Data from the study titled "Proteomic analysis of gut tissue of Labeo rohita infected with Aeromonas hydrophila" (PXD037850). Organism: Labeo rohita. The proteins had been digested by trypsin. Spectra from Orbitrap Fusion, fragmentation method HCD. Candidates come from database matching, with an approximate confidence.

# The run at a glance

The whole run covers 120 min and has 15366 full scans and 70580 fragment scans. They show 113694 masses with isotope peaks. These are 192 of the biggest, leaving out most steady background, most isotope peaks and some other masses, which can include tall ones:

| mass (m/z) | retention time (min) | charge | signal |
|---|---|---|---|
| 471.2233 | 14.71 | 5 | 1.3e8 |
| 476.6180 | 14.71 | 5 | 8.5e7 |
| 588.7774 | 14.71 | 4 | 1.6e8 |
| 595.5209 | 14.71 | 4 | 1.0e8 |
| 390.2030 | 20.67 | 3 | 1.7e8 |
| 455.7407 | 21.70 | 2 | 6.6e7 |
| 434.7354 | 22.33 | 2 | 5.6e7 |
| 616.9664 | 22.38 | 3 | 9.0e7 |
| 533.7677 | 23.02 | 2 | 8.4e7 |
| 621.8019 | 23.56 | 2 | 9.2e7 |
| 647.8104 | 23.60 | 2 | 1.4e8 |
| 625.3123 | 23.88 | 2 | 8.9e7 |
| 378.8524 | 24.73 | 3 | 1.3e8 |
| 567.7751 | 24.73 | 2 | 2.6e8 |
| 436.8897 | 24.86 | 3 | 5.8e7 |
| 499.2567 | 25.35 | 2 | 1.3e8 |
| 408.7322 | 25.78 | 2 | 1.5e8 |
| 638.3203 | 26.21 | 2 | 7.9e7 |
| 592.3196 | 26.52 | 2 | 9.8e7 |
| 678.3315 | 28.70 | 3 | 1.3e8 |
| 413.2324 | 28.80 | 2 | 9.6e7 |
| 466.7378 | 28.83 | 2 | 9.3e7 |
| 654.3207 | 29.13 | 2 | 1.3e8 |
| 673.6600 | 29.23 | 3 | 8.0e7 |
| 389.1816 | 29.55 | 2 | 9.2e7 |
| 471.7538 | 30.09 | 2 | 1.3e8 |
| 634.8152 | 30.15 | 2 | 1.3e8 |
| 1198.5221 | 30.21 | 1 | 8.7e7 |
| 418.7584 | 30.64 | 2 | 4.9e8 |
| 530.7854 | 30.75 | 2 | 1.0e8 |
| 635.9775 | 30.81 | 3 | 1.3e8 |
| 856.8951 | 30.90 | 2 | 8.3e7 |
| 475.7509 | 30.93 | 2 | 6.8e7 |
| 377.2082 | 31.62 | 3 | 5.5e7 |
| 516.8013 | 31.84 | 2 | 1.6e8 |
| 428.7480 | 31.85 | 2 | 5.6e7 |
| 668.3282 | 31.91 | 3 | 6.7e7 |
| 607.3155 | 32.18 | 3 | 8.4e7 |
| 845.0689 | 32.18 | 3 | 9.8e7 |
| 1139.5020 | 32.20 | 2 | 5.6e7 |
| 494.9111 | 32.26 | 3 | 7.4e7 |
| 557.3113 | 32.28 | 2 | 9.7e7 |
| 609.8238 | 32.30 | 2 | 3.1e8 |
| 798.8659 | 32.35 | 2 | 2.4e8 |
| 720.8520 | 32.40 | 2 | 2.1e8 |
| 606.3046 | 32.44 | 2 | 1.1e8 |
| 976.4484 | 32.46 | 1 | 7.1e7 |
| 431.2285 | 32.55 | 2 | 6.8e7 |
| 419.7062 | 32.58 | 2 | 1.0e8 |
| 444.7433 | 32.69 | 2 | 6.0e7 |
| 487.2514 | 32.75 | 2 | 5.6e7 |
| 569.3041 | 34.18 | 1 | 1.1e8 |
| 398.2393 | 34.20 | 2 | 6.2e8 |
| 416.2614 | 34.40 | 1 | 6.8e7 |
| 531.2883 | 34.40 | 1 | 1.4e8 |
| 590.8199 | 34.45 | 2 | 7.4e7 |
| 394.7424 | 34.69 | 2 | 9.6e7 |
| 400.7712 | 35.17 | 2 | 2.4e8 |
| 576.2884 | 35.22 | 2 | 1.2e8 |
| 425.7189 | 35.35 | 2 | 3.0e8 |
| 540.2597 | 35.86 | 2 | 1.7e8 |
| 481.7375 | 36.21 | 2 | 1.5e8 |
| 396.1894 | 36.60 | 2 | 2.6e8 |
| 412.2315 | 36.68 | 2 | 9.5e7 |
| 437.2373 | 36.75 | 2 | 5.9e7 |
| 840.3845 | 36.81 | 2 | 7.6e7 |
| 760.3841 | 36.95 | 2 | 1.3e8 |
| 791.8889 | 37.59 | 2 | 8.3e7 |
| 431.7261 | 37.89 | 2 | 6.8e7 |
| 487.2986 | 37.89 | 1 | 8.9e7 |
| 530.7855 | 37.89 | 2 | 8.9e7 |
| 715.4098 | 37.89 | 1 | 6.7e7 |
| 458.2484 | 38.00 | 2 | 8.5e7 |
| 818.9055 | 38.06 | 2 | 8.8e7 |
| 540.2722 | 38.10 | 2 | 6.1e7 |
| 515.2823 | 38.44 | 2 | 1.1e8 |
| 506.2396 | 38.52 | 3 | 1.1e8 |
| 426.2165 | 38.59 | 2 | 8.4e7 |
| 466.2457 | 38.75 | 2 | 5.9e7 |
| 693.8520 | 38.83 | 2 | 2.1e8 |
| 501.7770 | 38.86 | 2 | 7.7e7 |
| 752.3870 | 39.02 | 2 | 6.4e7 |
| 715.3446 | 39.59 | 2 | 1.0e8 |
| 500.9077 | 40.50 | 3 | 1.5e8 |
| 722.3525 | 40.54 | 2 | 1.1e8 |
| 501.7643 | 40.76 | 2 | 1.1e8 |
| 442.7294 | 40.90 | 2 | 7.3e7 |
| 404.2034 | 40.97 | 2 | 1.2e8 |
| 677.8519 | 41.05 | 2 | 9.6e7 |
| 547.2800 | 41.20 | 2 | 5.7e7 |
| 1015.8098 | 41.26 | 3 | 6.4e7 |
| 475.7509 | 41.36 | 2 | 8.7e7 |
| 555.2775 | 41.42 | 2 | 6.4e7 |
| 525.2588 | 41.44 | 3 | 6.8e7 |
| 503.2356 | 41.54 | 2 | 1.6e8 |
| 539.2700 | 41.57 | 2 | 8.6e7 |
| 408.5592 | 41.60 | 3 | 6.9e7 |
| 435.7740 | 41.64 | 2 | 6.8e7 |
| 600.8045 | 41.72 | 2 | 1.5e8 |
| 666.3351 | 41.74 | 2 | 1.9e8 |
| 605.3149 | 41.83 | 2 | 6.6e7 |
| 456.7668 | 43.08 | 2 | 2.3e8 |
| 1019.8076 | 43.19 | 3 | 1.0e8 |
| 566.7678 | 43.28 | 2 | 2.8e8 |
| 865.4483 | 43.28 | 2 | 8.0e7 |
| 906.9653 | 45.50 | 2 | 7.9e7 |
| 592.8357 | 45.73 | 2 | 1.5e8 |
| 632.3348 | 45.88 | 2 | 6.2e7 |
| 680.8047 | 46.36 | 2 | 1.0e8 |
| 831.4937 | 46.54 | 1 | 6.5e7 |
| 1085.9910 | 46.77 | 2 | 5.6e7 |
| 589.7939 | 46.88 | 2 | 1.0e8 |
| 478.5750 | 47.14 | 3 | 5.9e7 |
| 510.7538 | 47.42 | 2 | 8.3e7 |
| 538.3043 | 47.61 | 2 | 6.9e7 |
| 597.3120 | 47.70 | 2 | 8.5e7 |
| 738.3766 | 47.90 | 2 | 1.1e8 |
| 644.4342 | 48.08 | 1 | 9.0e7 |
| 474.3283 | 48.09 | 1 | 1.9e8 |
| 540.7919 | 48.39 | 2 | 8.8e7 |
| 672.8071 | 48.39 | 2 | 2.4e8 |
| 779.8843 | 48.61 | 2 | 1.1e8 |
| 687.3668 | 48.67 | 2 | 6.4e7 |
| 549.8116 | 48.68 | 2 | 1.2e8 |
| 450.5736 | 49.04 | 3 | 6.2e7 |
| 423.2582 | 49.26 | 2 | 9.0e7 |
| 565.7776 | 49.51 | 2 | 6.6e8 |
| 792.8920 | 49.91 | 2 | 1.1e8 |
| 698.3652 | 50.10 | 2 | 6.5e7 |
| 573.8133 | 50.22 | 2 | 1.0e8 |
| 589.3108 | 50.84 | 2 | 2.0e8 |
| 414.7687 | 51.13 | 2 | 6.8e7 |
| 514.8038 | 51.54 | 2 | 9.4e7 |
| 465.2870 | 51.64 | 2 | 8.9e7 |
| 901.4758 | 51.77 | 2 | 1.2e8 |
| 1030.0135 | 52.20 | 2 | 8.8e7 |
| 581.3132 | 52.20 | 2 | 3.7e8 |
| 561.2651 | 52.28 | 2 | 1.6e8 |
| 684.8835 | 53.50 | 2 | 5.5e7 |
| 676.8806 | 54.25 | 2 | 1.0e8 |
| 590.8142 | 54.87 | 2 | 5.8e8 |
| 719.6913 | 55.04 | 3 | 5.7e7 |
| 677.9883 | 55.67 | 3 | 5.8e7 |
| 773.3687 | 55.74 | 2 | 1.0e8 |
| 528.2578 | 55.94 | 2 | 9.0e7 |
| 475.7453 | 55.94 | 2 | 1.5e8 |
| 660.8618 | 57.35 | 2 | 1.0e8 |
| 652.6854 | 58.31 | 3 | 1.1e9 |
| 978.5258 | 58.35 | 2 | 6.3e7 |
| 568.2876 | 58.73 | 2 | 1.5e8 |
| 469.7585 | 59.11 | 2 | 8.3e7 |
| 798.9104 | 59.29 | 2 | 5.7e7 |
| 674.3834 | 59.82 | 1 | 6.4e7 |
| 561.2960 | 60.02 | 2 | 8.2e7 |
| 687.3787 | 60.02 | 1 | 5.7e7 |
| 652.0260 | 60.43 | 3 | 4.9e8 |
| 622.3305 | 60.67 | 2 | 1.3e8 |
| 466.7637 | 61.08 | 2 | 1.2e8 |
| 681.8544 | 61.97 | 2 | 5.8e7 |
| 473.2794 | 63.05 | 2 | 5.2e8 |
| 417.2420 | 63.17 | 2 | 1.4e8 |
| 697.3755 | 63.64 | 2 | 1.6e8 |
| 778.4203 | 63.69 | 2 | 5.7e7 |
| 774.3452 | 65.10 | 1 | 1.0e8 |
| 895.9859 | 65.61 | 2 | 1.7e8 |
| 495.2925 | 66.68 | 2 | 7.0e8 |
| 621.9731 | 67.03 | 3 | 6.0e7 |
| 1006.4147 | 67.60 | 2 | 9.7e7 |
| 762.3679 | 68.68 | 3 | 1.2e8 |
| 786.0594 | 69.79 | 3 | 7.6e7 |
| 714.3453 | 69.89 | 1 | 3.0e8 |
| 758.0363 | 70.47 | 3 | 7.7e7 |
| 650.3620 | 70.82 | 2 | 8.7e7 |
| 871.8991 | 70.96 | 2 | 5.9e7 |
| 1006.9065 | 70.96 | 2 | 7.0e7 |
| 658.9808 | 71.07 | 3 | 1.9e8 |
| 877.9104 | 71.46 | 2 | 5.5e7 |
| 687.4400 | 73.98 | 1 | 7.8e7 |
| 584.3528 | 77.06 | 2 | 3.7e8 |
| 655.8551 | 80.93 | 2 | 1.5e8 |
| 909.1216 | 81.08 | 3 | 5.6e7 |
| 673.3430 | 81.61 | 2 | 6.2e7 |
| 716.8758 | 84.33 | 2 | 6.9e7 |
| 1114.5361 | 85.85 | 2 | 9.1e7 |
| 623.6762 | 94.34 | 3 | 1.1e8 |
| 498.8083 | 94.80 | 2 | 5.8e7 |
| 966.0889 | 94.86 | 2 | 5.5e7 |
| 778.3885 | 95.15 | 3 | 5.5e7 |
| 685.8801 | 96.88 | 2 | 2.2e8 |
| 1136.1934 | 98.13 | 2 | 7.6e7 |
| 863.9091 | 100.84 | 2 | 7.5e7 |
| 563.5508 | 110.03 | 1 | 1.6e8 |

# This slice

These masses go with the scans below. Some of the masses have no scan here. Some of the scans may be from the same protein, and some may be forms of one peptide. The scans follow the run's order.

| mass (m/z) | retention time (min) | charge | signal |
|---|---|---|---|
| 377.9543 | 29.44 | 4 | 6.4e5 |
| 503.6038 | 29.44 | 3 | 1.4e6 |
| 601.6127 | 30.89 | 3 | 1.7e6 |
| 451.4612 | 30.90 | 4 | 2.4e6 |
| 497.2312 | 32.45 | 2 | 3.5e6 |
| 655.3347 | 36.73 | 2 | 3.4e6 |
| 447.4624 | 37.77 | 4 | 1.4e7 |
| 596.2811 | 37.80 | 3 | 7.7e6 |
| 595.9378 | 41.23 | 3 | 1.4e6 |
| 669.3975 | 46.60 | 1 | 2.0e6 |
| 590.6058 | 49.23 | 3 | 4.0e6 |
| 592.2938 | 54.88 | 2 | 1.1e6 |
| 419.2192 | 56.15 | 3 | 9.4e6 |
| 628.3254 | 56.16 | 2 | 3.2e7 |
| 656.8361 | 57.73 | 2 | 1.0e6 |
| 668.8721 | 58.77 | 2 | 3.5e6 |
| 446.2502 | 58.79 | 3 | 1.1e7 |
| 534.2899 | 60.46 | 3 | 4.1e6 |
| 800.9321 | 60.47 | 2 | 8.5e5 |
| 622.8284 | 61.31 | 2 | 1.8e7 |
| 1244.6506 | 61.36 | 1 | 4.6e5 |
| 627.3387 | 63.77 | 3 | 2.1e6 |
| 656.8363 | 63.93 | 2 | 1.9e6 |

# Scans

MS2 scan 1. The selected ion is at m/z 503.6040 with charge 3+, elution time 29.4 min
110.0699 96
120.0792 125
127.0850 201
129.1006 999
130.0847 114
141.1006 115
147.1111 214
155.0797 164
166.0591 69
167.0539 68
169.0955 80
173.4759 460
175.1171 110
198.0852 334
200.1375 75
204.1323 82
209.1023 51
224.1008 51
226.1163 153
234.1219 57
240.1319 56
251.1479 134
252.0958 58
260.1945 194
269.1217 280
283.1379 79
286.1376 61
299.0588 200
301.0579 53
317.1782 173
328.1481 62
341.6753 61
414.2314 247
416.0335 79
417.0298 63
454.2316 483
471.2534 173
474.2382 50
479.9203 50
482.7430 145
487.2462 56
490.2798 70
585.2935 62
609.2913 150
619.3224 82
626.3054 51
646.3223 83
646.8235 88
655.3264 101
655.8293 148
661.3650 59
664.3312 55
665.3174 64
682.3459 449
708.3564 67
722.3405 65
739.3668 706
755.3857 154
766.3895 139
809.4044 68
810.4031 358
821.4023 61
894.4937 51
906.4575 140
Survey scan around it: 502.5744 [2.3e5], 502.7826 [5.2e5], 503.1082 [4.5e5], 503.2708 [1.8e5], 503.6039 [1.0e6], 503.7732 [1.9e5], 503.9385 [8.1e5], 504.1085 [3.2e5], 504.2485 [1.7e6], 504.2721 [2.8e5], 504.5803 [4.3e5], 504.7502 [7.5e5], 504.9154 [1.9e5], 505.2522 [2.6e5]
Suggested sequence: AKESAQKFETELK (prob. 90%)
Marked peaks:
147.1111 y1
260.1945 y2
490.2798 y4
619.3224 y5
766.3895 y6
894.4937 y7
655.3264 y11++
479.9203 y12+++
200.1375 b2
487.2462 b5
129.1006 y1-H2O
130.0847 y1-NH3
646.3223 y11-H2O++
646.8235 y11-NH3++
120.0792 imm F
655.8293 y11++ isotope

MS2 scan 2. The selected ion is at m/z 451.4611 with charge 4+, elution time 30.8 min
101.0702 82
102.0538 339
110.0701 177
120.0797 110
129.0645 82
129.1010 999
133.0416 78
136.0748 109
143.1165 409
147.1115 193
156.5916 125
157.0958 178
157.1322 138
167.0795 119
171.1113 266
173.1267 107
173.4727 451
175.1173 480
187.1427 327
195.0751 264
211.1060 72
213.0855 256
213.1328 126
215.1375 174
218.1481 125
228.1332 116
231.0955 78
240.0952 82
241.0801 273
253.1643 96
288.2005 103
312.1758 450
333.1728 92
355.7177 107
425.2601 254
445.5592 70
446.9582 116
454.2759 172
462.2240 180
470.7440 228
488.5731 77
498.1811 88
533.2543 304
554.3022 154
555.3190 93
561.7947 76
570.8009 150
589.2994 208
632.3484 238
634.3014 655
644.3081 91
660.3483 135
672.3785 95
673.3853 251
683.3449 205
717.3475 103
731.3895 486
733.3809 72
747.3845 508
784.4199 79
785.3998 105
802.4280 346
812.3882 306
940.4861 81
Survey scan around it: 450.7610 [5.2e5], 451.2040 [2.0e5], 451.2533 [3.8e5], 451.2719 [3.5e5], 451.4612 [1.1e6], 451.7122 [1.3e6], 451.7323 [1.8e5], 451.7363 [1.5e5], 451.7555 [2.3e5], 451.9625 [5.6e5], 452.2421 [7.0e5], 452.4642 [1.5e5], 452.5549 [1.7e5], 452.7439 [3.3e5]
Suggested sequence: QEEEM[+15.9949]SLKEEELHR (prob. 99%)
Marked peaks:
175.1173 y1
312.1758 y2
156.5916 y2++
425.2601 y3
213.1328 y3++
554.3022 y4
683.3449 y5
812.3882 y6
940.4861 y7
470.7440 y7++
570.8009 y9++
333.1728 y5-H2O++
561.7947 y9-H2O++
240.0952 b2-H2O
241.0801 b2-NH3
498.1811 b4-H2O
101.0702 a1
446.9582 prec-H2O++++
102.0538 imm E
110.0701 imm H

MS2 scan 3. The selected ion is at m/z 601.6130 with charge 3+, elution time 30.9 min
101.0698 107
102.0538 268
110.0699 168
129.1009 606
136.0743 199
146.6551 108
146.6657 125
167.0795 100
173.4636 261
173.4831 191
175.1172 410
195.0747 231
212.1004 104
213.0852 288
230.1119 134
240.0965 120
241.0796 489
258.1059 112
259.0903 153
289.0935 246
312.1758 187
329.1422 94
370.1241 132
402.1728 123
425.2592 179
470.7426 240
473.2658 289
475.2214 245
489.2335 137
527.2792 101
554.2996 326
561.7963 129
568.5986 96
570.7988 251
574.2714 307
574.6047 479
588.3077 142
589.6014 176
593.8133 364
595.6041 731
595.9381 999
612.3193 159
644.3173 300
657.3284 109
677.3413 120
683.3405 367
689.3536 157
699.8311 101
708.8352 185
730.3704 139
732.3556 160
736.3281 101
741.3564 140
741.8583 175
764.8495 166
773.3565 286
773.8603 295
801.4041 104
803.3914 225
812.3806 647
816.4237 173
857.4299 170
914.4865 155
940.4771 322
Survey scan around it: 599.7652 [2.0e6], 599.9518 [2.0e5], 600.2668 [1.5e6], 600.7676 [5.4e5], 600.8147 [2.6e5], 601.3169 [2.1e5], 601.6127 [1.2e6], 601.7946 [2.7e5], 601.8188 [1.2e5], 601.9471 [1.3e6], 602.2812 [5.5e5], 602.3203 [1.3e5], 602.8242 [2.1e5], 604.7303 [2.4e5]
The same neutral mass as scan 2, at another charge and at about the same time. Shared peaks include scan 2's y2, y3, y4, y5, y6, y7, y7++ and y9++.
Suggested sequence: QEEEM[+15.9949]SLKEEELHR (prob. 99%)
Marked peaks:
175.1172 y1
312.1758 y2
425.2592 y3
554.2996 y4
683.3405 y5
812.3806 y6
940.4771 y7
470.7426 y7++
527.2792 y8++
570.7988 y9++
644.3173 y10++
708.8352 y11++
773.3565 y12++
258.1059 b2
561.7963 y9-H2O++
612.3193 y10-CH4SO++
699.8311 y11-H2O++
741.3564 y12-CH4SO++
764.8495 y12-NH3++
240.0965 b2-H2O
241.0796 b2-NH3
370.1241 b3-NH3
101.0698 a1
230.1119 a2
595.6041 prec-H2O+++
259.0903 EE internal
102.0538 imm E
110.0699 imm H
595.9381 prec-H2O+++ isotope
741.8583 y12-CH4SO++ isotope
773.8603 y12++ isotope

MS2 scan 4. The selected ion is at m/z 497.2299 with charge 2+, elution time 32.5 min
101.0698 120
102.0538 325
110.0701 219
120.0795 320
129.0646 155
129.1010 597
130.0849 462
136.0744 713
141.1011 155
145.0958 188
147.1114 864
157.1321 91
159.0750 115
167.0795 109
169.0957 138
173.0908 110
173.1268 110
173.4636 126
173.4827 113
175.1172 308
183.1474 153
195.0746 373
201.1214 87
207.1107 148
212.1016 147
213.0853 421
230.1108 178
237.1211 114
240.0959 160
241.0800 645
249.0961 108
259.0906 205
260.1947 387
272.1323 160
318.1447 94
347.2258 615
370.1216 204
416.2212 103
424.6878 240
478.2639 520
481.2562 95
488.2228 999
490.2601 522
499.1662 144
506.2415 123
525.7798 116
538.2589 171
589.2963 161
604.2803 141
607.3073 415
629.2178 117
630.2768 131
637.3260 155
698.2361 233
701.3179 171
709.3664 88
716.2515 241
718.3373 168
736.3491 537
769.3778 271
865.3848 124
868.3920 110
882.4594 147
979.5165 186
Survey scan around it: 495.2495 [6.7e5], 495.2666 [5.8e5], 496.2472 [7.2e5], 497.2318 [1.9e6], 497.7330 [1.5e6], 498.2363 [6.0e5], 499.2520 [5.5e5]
Suggested sequence: QEEEMSLK (prob. 99%)
Marked peaks:
147.1114 y1
260.1947 y2
347.2258 y3
478.2639 y4
607.3073 y5
736.3491 y6
865.3848 y7
129.1010 y1-H2O
130.0849 y1-NH3
589.2963 y5-H2O
718.3373 y6-H2O
424.6878 y7-NH3++
240.0959 b2-H2O
241.0800 b2-NH3
370.1216 b3-NH3
499.1662 b4-NH3
629.2178 b5-H2O
716.2515 b6-H2O
101.0698 a1
230.1108 a2
488.2228 prec-H2O++
173.1268 SL-CO internal
201.1214 SL internal
259.0906 EE internal
102.0538 imm E
Probably co-isolated: RDPHLAC[+57.0215]VAYER [z=3] - y1 175.1172, b2 272.1323, b4 506.2415, y4 538.2589, y5 637.3260, y7 868.3920

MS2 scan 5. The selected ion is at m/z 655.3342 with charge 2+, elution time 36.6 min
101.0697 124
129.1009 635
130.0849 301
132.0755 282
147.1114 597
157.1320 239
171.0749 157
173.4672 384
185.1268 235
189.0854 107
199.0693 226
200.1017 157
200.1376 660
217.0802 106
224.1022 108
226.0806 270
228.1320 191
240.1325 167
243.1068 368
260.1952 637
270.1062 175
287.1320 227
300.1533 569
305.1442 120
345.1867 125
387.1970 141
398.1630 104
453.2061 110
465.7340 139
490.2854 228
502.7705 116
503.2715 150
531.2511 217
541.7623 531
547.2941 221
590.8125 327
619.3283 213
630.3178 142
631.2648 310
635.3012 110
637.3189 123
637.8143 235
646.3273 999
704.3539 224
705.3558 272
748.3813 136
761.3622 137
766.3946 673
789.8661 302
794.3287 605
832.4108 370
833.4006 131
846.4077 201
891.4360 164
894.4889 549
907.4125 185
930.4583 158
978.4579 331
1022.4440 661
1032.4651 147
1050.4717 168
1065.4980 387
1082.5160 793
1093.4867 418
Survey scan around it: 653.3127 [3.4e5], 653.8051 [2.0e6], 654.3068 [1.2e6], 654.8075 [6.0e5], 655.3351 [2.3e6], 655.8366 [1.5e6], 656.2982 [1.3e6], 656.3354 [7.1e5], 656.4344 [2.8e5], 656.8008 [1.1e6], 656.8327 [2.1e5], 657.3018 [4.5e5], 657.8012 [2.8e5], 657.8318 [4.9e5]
Relative to scan 1, the neutral mass is about 199.14 Da lighter. Recurring here: that scan's y1, y2, y4, y5, y6 and y7.
Suggested sequence: ESAQKFETELK (prob. 99%)
Marked peaks:
147.1114 y1
260.1952 y2
490.2854 y4
619.3283 y5
766.3946 y6
894.4889 y7
547.2941 y9++
590.8125 y10++
217.0802 b2
1050.4717 b9
129.1009 y1-H2O
130.0849 y1-NH3
748.3813 y6-H2O
502.7705 y8-H2O++
503.2715 y8-NH3++
199.0693 b2-H2O
270.1062 b3-H2O
398.1630 b4-H2O
1032.4651 b9-H2O
189.0854 a2
646.3273 prec-H2O++
287.1320 SAQ internal
101.0697 imm Q

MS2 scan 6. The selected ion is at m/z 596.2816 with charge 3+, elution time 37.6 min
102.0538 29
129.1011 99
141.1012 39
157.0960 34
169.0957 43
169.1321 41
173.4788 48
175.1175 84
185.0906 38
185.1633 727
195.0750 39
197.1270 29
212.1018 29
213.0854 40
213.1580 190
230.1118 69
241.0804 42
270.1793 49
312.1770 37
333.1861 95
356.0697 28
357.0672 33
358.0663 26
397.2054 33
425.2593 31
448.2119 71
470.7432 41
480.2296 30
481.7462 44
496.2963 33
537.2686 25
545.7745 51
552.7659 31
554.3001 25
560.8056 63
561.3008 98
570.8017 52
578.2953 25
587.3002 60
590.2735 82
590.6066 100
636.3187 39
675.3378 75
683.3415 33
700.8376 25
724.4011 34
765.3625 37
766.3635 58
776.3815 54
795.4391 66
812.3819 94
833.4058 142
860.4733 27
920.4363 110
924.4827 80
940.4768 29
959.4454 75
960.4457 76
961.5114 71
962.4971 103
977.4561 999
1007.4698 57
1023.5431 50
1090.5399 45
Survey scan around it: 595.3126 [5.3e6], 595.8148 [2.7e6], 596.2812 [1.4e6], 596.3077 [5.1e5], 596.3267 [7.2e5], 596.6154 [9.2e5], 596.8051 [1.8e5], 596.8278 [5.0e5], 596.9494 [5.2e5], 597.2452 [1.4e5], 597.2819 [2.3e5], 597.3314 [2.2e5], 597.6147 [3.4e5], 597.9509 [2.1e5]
Relative to scan 2, the neutral mass is about 15.99 Da lighter. The peaks in common include that scan's y2, y3, y4, y5, y6, y7, y7++ and y9++.
Suggested sequence: QEEEMSLKEEELHR (prob. 99%)
Marked peaks:
175.1175 y1
312.1770 y2
425.2593 y3
554.3001 y4
683.3415 y5
812.3819 y6
940.4768 y7
470.7432 y7++
570.8017 y9++
636.3187 y10++
700.8376 y11++
765.3625 y12++
537.2686 y4-NH3
241.0804 b2-NH3
230.1118 a2
590.2735 prec-H2O+++
590.6066 prec-NH3+++
102.0538 imm E
Probably co-isolated: VIGSGTNLDSAR [z=2] - b2 213.1580, b3 270.1793, y3 333.1861, y4 448.2119, y6 675.3378, y7 776.3815, y8 833.4058, y9 920.4363, y10 977.4561, y11 1090.5399

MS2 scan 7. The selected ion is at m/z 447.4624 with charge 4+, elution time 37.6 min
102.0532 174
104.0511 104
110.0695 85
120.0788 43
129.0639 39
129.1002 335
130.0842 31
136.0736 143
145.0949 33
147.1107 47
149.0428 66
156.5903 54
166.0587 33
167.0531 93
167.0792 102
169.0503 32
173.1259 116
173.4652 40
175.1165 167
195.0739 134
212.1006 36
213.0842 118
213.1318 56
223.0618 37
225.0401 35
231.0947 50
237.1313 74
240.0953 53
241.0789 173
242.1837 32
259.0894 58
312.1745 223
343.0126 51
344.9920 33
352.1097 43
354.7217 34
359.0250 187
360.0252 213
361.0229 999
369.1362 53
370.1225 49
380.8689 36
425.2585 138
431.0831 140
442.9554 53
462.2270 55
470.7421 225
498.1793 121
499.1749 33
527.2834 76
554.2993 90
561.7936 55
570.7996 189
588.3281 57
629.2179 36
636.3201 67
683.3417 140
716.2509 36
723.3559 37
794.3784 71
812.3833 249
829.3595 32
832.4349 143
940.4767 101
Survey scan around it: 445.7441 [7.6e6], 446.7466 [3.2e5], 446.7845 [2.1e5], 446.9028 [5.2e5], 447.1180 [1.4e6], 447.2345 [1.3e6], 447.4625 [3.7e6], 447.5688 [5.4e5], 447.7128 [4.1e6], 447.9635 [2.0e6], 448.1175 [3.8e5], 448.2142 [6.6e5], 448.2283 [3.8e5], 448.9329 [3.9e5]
The same neutral mass as scan 6, at another charge and at about the same time. The peaks in common include scan 6's y3, y4, y5, y6, y7, y7++, y9++ and y10++.
Suggested sequence: QEEEMSLKEEELHR (prob. 99%)
Marked peaks:
175.1165 y1
312.1745 y2
156.5903 y2++
425.2585 y3
213.1318 y3++
554.2993 y4
683.3417 y5
812.3833 y6
940.4767 y7
470.7421 y7++
527.2834 y8++
570.7996 y9++
380.8689 y9+++
636.3201 y10++
794.3784 y6-H2O
462.2270 y7-NH3++
561.7936 y9-H2O++
240.0953 b2-H2O
241.0789 b2-NH3
369.1362 b3-H2O
370.1225 b3-NH3
498.1793 b4-H2O
629.2179 b5-H2O
716.2509 b6-H2O
442.9554 prec-H2O++++
231.0947 EE-CO internal
242.1837 LK internal
259.0894 EE internal
102.0532 imm E
104.0511 imm M
110.0695 imm H

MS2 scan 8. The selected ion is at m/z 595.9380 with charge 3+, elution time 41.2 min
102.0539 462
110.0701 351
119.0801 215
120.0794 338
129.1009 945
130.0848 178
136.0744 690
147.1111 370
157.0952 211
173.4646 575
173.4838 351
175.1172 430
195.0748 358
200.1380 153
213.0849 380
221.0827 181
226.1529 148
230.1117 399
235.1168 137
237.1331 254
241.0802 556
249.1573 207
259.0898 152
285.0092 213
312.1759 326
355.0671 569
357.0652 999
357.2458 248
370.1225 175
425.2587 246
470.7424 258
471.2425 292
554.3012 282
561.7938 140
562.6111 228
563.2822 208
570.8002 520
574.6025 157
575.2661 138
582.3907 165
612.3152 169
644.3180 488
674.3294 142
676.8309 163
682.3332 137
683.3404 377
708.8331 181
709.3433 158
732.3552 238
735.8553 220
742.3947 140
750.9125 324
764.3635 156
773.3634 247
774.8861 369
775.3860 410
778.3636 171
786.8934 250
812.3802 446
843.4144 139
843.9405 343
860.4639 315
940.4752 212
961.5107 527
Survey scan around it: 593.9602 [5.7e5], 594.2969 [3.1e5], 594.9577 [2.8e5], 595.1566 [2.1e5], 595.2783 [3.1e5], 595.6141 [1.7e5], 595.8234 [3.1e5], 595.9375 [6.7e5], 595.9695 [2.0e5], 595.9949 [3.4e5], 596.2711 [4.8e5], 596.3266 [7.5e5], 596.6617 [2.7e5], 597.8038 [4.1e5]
Relative to scan 2, this peptide measures about 17.02 Da lighter. Recurring here: that scan's y2, y3, y4, y5, y6, y7, y7++ and y9++.
Suggested sequence: [-17.0265]-QEEEM[+15.9949]SLKEEELHR (prob. 99%)
Marked peaks:
175.1172 y1
312.1759 y2
425.2587 y3
554.3012 y4
683.3404 y5
812.3802 y6
940.4752 y7
470.7424 y7++
570.8002 y9++
644.3180 y10++
708.8331 y11++
773.3634 y12++
241.0802 b2
370.1225 b3
561.7938 y9-H2O++
612.3152 y10-CH4SO++
213.0849 a2
574.6025 prec-CH4SO+++
102.0539 imm E
110.0701 imm H
471.2425 y7++ isotope

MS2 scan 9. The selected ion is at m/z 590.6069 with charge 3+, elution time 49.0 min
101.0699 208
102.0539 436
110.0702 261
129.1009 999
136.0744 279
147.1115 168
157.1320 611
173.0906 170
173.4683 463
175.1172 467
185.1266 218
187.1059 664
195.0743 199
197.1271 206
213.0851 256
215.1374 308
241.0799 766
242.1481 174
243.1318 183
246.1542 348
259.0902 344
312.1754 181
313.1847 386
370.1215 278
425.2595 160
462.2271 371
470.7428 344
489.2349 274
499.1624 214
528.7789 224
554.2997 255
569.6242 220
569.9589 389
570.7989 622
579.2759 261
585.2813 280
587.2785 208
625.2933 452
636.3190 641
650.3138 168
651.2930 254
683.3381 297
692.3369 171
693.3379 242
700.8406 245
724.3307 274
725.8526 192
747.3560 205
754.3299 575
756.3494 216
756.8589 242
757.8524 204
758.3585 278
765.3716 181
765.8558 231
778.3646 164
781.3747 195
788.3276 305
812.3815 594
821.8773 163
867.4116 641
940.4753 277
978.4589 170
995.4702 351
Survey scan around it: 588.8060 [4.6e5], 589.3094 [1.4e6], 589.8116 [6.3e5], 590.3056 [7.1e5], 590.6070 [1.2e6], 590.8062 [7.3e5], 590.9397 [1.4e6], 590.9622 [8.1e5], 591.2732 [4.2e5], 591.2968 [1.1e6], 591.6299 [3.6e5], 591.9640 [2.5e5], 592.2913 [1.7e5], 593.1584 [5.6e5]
Relative to scan 8, the neutral mass is about 15.99 Da lighter. Recurring here: scan 8's y2, y3, y4, y5, y6, y7, y7++ and y9++. Shifted by that mass, divided by the ion's charge: scan 8's y10++ to 636.3190, y11++ to 700.8406.
Suggested sequence: [-17.0265]-QEEEMSLKEEELHR (prob. 99%)
Marked peaks:
175.1172 y1
312.1754 y2
425.2595 y3
554.2997 y4
683.3381 y5
812.3815 y6
940.4753 y7
470.7428 y7++
570.7989 y9++
636.3190 y10++
700.8406 y11++
241.0799 b2
370.1215 b3
499.1624 b4
462.2271 y7-NH3++
756.3494 y12-H2O++
213.0851 a2
101.0699 imm Q
102.0539 imm E
110.0702 imm H

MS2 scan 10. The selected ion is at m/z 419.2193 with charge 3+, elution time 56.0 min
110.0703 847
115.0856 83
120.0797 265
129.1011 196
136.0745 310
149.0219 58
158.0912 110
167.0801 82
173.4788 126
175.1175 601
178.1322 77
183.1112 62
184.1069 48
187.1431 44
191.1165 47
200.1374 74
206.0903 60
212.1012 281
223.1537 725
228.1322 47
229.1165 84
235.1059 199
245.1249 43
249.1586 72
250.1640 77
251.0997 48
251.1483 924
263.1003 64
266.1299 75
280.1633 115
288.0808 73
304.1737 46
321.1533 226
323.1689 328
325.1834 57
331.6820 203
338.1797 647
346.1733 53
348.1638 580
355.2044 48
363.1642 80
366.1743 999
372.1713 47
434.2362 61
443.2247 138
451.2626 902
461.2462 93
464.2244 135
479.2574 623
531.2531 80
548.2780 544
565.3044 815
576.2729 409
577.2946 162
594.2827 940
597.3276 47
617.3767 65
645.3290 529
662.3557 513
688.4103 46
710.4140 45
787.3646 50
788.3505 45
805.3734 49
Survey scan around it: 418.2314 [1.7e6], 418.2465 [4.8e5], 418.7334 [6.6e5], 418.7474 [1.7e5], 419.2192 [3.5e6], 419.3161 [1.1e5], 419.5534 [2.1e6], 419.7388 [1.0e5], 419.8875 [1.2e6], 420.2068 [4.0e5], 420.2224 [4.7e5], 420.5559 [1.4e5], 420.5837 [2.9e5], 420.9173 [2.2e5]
Suggested sequence: HLDLDPNLYR (prob. 99%)
Marked peaks:
175.1175 y1
338.1797 y2
451.2626 y3
565.3044 y4
662.3557 y5
331.6820 y5++
251.1483 b2
366.1743 b3
479.2574 b4
594.2827 b5
346.1733 b6++
805.3734 b7
158.0912 y1-NH3
321.1533 y2-NH3
434.2362 y3-NH3
548.2780 y4-NH3
645.3290 y5-NH3
323.1689 y5-NH3++
348.1638 b3-H2O
461.2462 b4-H2O
576.2729 b5-H2O
787.3646 b7-H2O
788.3505 b7-NH3
223.1537 a2
184.1069 PN-CO internal
200.1374 NL-CO internal
212.1012 PN internal
228.1322 NL internal
229.1165 LD internal
325.1834 PNL internal
110.0703 imm H
136.0745 imm Y

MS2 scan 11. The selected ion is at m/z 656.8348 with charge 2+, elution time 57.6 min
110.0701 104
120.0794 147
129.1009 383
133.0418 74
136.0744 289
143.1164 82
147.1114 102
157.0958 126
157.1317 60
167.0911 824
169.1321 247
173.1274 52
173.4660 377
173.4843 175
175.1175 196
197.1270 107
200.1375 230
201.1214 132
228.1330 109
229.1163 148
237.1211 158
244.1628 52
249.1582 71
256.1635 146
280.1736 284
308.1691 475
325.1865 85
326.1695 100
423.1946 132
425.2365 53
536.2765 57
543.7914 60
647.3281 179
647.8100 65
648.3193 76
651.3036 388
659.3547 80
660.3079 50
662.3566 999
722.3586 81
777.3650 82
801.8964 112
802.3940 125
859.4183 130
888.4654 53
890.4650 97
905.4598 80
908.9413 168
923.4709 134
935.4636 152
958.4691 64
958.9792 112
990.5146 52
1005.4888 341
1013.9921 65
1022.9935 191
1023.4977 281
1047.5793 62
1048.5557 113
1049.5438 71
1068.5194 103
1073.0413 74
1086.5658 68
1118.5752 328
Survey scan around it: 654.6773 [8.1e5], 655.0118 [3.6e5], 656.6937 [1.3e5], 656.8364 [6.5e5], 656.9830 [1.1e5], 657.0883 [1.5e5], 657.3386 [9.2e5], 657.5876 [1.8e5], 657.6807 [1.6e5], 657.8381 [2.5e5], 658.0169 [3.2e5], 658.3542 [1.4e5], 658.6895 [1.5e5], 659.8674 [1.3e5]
Against scan 10, the neutral mass is about 57.02 Da heavier. The peaks in common include scan 10's y1 and y5. Shifted by that mass: that scan's b2 to 308.1691, b3 to 423.1946, b4 to 536.2765, b5 to 651.3036.
Suggested sequence: H[+57.0215]LDLDPNLYR (prob. 70%); else [+57.0215]-HLDLDPNLYR (prob. 20%)
Marked peaks (best match):
175.1175 y1
662.3566 y5
890.4650 y7
1005.4888 y8
1118.5752 y9
308.1691 b2
423.1946 b3
536.2765 b4
651.3036 b5
167.0911 a1
280.1736 a2
648.3193 prec-NH3++
200.1375 NL-CO internal
201.1214 LD-CO internal
228.1330 NL internal
229.1163 LD internal
325.1865 PNL internal
326.1695 LDP internal
110.0701 imm H
136.0744 imm Y

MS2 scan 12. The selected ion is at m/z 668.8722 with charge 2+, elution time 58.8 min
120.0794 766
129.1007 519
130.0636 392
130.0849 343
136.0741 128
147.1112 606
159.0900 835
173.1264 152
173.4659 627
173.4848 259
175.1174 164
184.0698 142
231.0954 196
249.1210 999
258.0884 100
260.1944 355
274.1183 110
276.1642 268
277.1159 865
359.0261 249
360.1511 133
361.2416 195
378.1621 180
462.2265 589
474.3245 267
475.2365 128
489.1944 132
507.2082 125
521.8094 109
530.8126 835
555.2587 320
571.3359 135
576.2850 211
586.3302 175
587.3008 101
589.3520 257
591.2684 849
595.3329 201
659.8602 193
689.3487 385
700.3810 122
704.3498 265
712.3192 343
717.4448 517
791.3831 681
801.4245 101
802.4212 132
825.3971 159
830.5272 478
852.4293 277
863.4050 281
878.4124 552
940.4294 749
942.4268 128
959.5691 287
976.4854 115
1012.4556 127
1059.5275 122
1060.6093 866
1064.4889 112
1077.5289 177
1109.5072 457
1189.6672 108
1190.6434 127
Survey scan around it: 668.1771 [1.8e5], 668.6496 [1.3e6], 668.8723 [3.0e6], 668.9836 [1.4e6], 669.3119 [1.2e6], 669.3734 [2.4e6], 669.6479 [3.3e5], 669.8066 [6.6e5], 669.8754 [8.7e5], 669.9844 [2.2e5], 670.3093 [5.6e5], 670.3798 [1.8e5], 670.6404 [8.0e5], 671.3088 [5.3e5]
Suggested sequence: FETELKDITLK (prob. 99%)
Marked peaks:
147.1112 y1
260.1944 y2
361.2416 y3
474.3245 y4
589.3520 y5
717.4448 y6
830.5272 y7
959.5691 y8
1060.6093 y9
530.8126 y9++
1189.6672 y10
595.3329 y10++
277.1159 b2
378.1621 b3
507.2082 b4
863.4050 b7
976.4854 b8
1077.5289 b9
129.1007 y1-H2O
130.0849 y1-NH3
571.3359 y5-H2O
521.8094 y9-H2O++
586.3302 y10-H2O++
360.1511 b3-H2O
489.1944 b4-H2O
1059.5275 b9-H2O
587.3008 b10-NH3++
249.1210 a2
659.8602 prec-H2O++
231.0954 ET internal
120.0794 imm F
Probably co-isolated: KPENQDIDWSSIEGETR [z=3] - y1 175.1174, y2 276.1642, y4 462.2265, y5 591.2684, y6 704.3498, b6 712.3192, y7 791.3831, b7 825.3971, y8 878.4124, b8 940.4294, y9 1064.4889

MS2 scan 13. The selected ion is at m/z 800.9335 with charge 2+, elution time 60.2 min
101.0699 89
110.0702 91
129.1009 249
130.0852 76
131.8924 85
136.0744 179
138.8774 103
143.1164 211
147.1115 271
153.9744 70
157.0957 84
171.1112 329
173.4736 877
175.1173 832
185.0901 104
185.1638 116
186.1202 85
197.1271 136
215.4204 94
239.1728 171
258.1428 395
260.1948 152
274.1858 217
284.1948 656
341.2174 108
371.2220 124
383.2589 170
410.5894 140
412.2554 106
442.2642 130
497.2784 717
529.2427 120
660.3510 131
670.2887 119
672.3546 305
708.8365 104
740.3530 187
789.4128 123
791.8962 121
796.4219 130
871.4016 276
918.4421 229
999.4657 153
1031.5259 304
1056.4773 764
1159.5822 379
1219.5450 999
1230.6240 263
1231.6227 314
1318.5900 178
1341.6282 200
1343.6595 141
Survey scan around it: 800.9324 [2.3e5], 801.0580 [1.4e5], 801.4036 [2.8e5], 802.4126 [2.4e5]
Suggested sequence: TGVLAQLEEERDLK (prob. 99%)
Marked peaks:
147.1115 y1
260.1948 y2
789.4128 y6
918.4421 y7
1031.5259 y8
1159.5822 y9
1230.6240 y10
672.3546 y11++
258.1428 b3
371.2220 b4
442.2642 b5
129.1009 y1-H2O
130.0852 y1-NH3
341.2174 GVLA internal
101.0699 imm Q
1231.6227 y10 isotope
Probably co-isolated: VALVYGQMNEPPGAR [z=2] - b2 171.1112, y1 175.1173, b3 284.1948, b4 383.2589, y5 497.2784, y8 871.4016, y9 999.4657, y10 1056.4773, y11 1219.5450

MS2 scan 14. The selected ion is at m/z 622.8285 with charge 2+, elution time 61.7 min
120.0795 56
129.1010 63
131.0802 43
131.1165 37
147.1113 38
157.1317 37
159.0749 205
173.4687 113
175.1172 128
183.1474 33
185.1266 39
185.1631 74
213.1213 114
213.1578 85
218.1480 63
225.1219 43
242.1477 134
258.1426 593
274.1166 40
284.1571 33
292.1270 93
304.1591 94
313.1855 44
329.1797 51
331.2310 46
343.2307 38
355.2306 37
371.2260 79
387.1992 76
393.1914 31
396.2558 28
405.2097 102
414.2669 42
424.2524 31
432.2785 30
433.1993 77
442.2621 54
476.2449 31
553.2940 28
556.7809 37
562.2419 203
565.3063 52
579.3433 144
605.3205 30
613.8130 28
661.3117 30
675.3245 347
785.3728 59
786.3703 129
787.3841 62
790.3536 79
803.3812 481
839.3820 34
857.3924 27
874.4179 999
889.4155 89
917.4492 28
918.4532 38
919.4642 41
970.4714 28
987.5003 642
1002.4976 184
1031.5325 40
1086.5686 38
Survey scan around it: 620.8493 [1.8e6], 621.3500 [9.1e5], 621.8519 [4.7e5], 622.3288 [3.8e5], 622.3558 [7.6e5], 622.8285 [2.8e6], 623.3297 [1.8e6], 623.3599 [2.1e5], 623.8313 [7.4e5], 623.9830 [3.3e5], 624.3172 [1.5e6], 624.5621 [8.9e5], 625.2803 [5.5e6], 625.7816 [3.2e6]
Against scan 13, the neutral mass is about 356.21 Da lighter. Recurring here: scan 13's b3, b4 and b5. Shifted by that mass: scan 13's y6 to 433.1993 (y3 here), y7 to 562.2419 (y4 here), y8 to 675.3245 (y5 here), y9 to 803.3812 (y6 here), y10 to 874.4179 (y7 here).
Suggested sequence: TGVLAQLEEER (prob. 99%)
Marked peaks:
175.1172 y1
304.1591 y2
433.1993 y3
562.2419 y4
675.3245 y5
803.3812 y6
874.4179 y7
987.5003 y8
1086.5686 y9
159.0749 b2
258.1426 b3
371.2260 b4
442.2621 b5
785.3728 y6-H2O
393.1914 y6-H2O++
857.3924 y7-NH3
970.4714 y8-NH3
424.2524 b5-H2O
553.2940 b6-NH3
131.0802 a2
343.2307 a4
414.2669 a5
613.8130 prec-H2O++
157.1317 LA-CO internal
185.1266 LA internal
185.1631 VL-CO internal
213.1578 VL internal
242.1477 QL internal
313.1855 LAQ internal

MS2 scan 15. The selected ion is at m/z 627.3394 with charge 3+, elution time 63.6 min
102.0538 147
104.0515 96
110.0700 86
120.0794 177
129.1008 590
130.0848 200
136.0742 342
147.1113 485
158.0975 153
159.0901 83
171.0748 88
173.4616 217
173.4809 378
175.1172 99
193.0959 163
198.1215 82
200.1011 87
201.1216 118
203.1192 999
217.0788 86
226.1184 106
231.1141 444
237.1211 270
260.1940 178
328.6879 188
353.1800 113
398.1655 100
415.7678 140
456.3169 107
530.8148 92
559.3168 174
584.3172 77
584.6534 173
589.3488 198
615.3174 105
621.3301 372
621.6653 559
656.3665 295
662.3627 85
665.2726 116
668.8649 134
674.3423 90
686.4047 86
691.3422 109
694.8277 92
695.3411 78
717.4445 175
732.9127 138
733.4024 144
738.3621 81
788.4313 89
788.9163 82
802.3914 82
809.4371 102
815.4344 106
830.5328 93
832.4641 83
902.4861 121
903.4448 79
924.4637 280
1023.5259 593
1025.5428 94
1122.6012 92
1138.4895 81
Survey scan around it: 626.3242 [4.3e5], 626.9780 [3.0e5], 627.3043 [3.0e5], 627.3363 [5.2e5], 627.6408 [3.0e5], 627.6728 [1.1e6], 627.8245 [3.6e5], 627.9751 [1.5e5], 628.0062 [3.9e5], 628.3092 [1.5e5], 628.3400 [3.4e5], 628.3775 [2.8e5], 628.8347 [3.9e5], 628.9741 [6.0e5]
Against scan 12, the neutral mass is about 543.27 Da heavier. Recurring here: that scan's y1, y2, y5, y6, y7 and y9++.
Suggested sequence: ESAQKFETELKDITLK (prob. 99%)
Marked peaks:
147.1113 y1
260.1940 y2
589.3488 y5
717.4445 y6
830.5328 y7
415.7678 y7++
530.8148 y9++
668.8649 y11++
732.9127 y12++
832.4641 y14++
584.3172 y15+++
217.0788 b2
691.3422 b6
129.1008 y1-H2O
130.0848 y1-NH3
456.3169 y4-H2O
788.4313 y13-NH3++
398.1655 b4-H2O
694.8277 b12-H2O++
802.3914 b14-NH3++
102.0538 a1
621.3301 prec-H2O+++
621.6653 prec-NH3+++
120.0794 imm F
Probably co-isolated: MVVDSAYEVIK [z=2] - b2 231.1141, y7 809.4371, y8 924.4637, y9 1023.5259, y10 1122.6012

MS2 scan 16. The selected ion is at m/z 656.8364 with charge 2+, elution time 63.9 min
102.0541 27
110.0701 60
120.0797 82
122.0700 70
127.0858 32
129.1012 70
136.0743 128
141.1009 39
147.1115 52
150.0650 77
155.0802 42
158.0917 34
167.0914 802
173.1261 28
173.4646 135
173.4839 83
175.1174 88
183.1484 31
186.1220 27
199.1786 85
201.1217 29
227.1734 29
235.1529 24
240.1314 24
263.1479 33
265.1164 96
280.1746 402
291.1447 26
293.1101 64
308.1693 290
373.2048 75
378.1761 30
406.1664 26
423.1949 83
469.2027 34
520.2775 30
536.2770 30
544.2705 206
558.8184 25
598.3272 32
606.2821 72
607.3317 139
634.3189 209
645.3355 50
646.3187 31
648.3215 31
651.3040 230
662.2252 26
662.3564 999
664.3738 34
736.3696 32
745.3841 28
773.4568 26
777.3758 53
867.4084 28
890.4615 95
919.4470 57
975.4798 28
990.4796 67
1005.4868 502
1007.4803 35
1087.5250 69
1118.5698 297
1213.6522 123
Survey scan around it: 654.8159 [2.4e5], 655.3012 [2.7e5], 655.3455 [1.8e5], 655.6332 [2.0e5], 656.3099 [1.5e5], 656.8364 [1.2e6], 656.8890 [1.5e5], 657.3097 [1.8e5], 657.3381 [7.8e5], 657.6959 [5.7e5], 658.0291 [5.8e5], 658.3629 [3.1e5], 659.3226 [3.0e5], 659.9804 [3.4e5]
Against scan 10, this peptide measures about 57.02 Da heavier. Shared peaks include that scan's y1 and y5. Moved by the same mass: scan 10's b2 to 308.1693, b3 to 423.1949, b4 to 536.2770, b5 to 651.3040.
Suggested sequence: H[+57.0215]LDLDPNLYR (prob. 55%); else [+57.0215]-HLDLDPNLYR (prob. 35%)
Marked peaks (best match):
175.1174 y1
662.3564 y5
777.3758 y6
890.4615 y7
1005.4868 y8
1118.5698 y9
308.1693 b2
423.1949 b3
536.2770 b4
651.3040 b5
975.4798 b8
158.0917 y1-NH3
645.3355 y5-NH3
167.0914 a1
280.1746 a2
648.3215 prec-NH3++
110.0701 imm H
136.0743 imm Y

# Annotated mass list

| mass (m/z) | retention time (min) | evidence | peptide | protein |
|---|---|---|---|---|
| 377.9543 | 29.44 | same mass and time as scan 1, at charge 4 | AKESAQKFETELK | Myosin-11-like isoform X1 (A0A498NNZ3) |
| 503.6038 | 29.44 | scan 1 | AKESAQKFETELK | Myosin-11-like isoform X1 (A0A498NNZ3) |
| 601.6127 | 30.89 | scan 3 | QEEEM[+15.9949]SLKEEELHR | Myosin-11-like isoform X1 (A0A498NNZ3) |
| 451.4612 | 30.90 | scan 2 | QEEEM[+15.9949]SLKEEELHR | Myosin-11-like isoform X1 (A0A498NNZ3) |
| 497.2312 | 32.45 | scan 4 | QEEEMSLK | Myosin-11-like isoform X1 (A0A498NNZ3) |
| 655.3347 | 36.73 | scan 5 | ESAQKFETELK | Myosin-11-like isoform X1 (A0A498NNZ3) |
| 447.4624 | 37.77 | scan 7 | QEEEMSLKEEELHR | Myosin-11-like isoform X1 (A0A498NNZ3) |
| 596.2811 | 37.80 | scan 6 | QEEEMSLKEEELHR | Myosin-11-like isoform X1 (A0A498NNZ3) |
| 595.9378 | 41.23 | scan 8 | [-17.0265]-QEEEM[+15.9949]SLKEEELHR | Myosin-11-like isoform X1 (A0A498NNZ3) |
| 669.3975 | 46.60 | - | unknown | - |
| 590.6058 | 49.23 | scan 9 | [-17.0265]-QEEEMSLKEEELHR | Myosin-11-like isoform X1 (A0A498NNZ3) |
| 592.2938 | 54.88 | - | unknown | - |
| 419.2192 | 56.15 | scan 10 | HLDLDPNLYR | Myosin-11-like isoform X1 (A0A498NNZ3) |
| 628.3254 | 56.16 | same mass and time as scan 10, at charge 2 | HLDLDPNLYR | Myosin-11-like isoform X1 (A0A498NNZ3) |
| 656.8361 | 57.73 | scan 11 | H[+57.0215]LDLDPNLYR (site uncertain) | Myosin-11-like isoform X1 (A0A498NNZ3) |
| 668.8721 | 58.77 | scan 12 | FETELKDITLK | Myosin-11-like isoform X1 (A0A498NNZ3) |
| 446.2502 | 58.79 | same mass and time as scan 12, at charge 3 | FETELKDITLK | Myosin-11-like isoform X1 (A0A498NNZ3) |
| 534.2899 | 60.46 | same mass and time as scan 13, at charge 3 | TGVLAQLEEERDLK | Myosin-11-like isoform X1 (A0A498NNZ3) |
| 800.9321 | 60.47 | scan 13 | TGVLAQLEEERDLK | Myosin-11-like isoform X1 (A0A498NNZ3) |
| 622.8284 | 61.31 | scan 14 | TGVLAQLEEER | Myosin-11-like isoform X1 (A0A498NNZ3) |
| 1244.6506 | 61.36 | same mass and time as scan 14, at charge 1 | TGVLAQLEEER | Myosin-11-like isoform X1 (A0A498NNZ3) |
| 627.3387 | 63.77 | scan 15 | ESAQKFETELKDITLK | Myosin-11-like isoform X1 (A0A498NNZ3) |
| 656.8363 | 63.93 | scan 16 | H[+57.0215]LDLDPNLYR (site uncertain) | Myosin-11-like isoform X1 (A0A498NNZ3) |

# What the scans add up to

- Scans 1, 2, 3, 4, 5, 6, 7, 8, 9, 10, 11, 12, 13, 14, 15 and 16: 9 peptides of Myosin-11-like isoform X1 (ROHU_015601, A0A498NNZ3). These scans cover residues 629-638, 648-661 and 726-757 of its 1816 residues.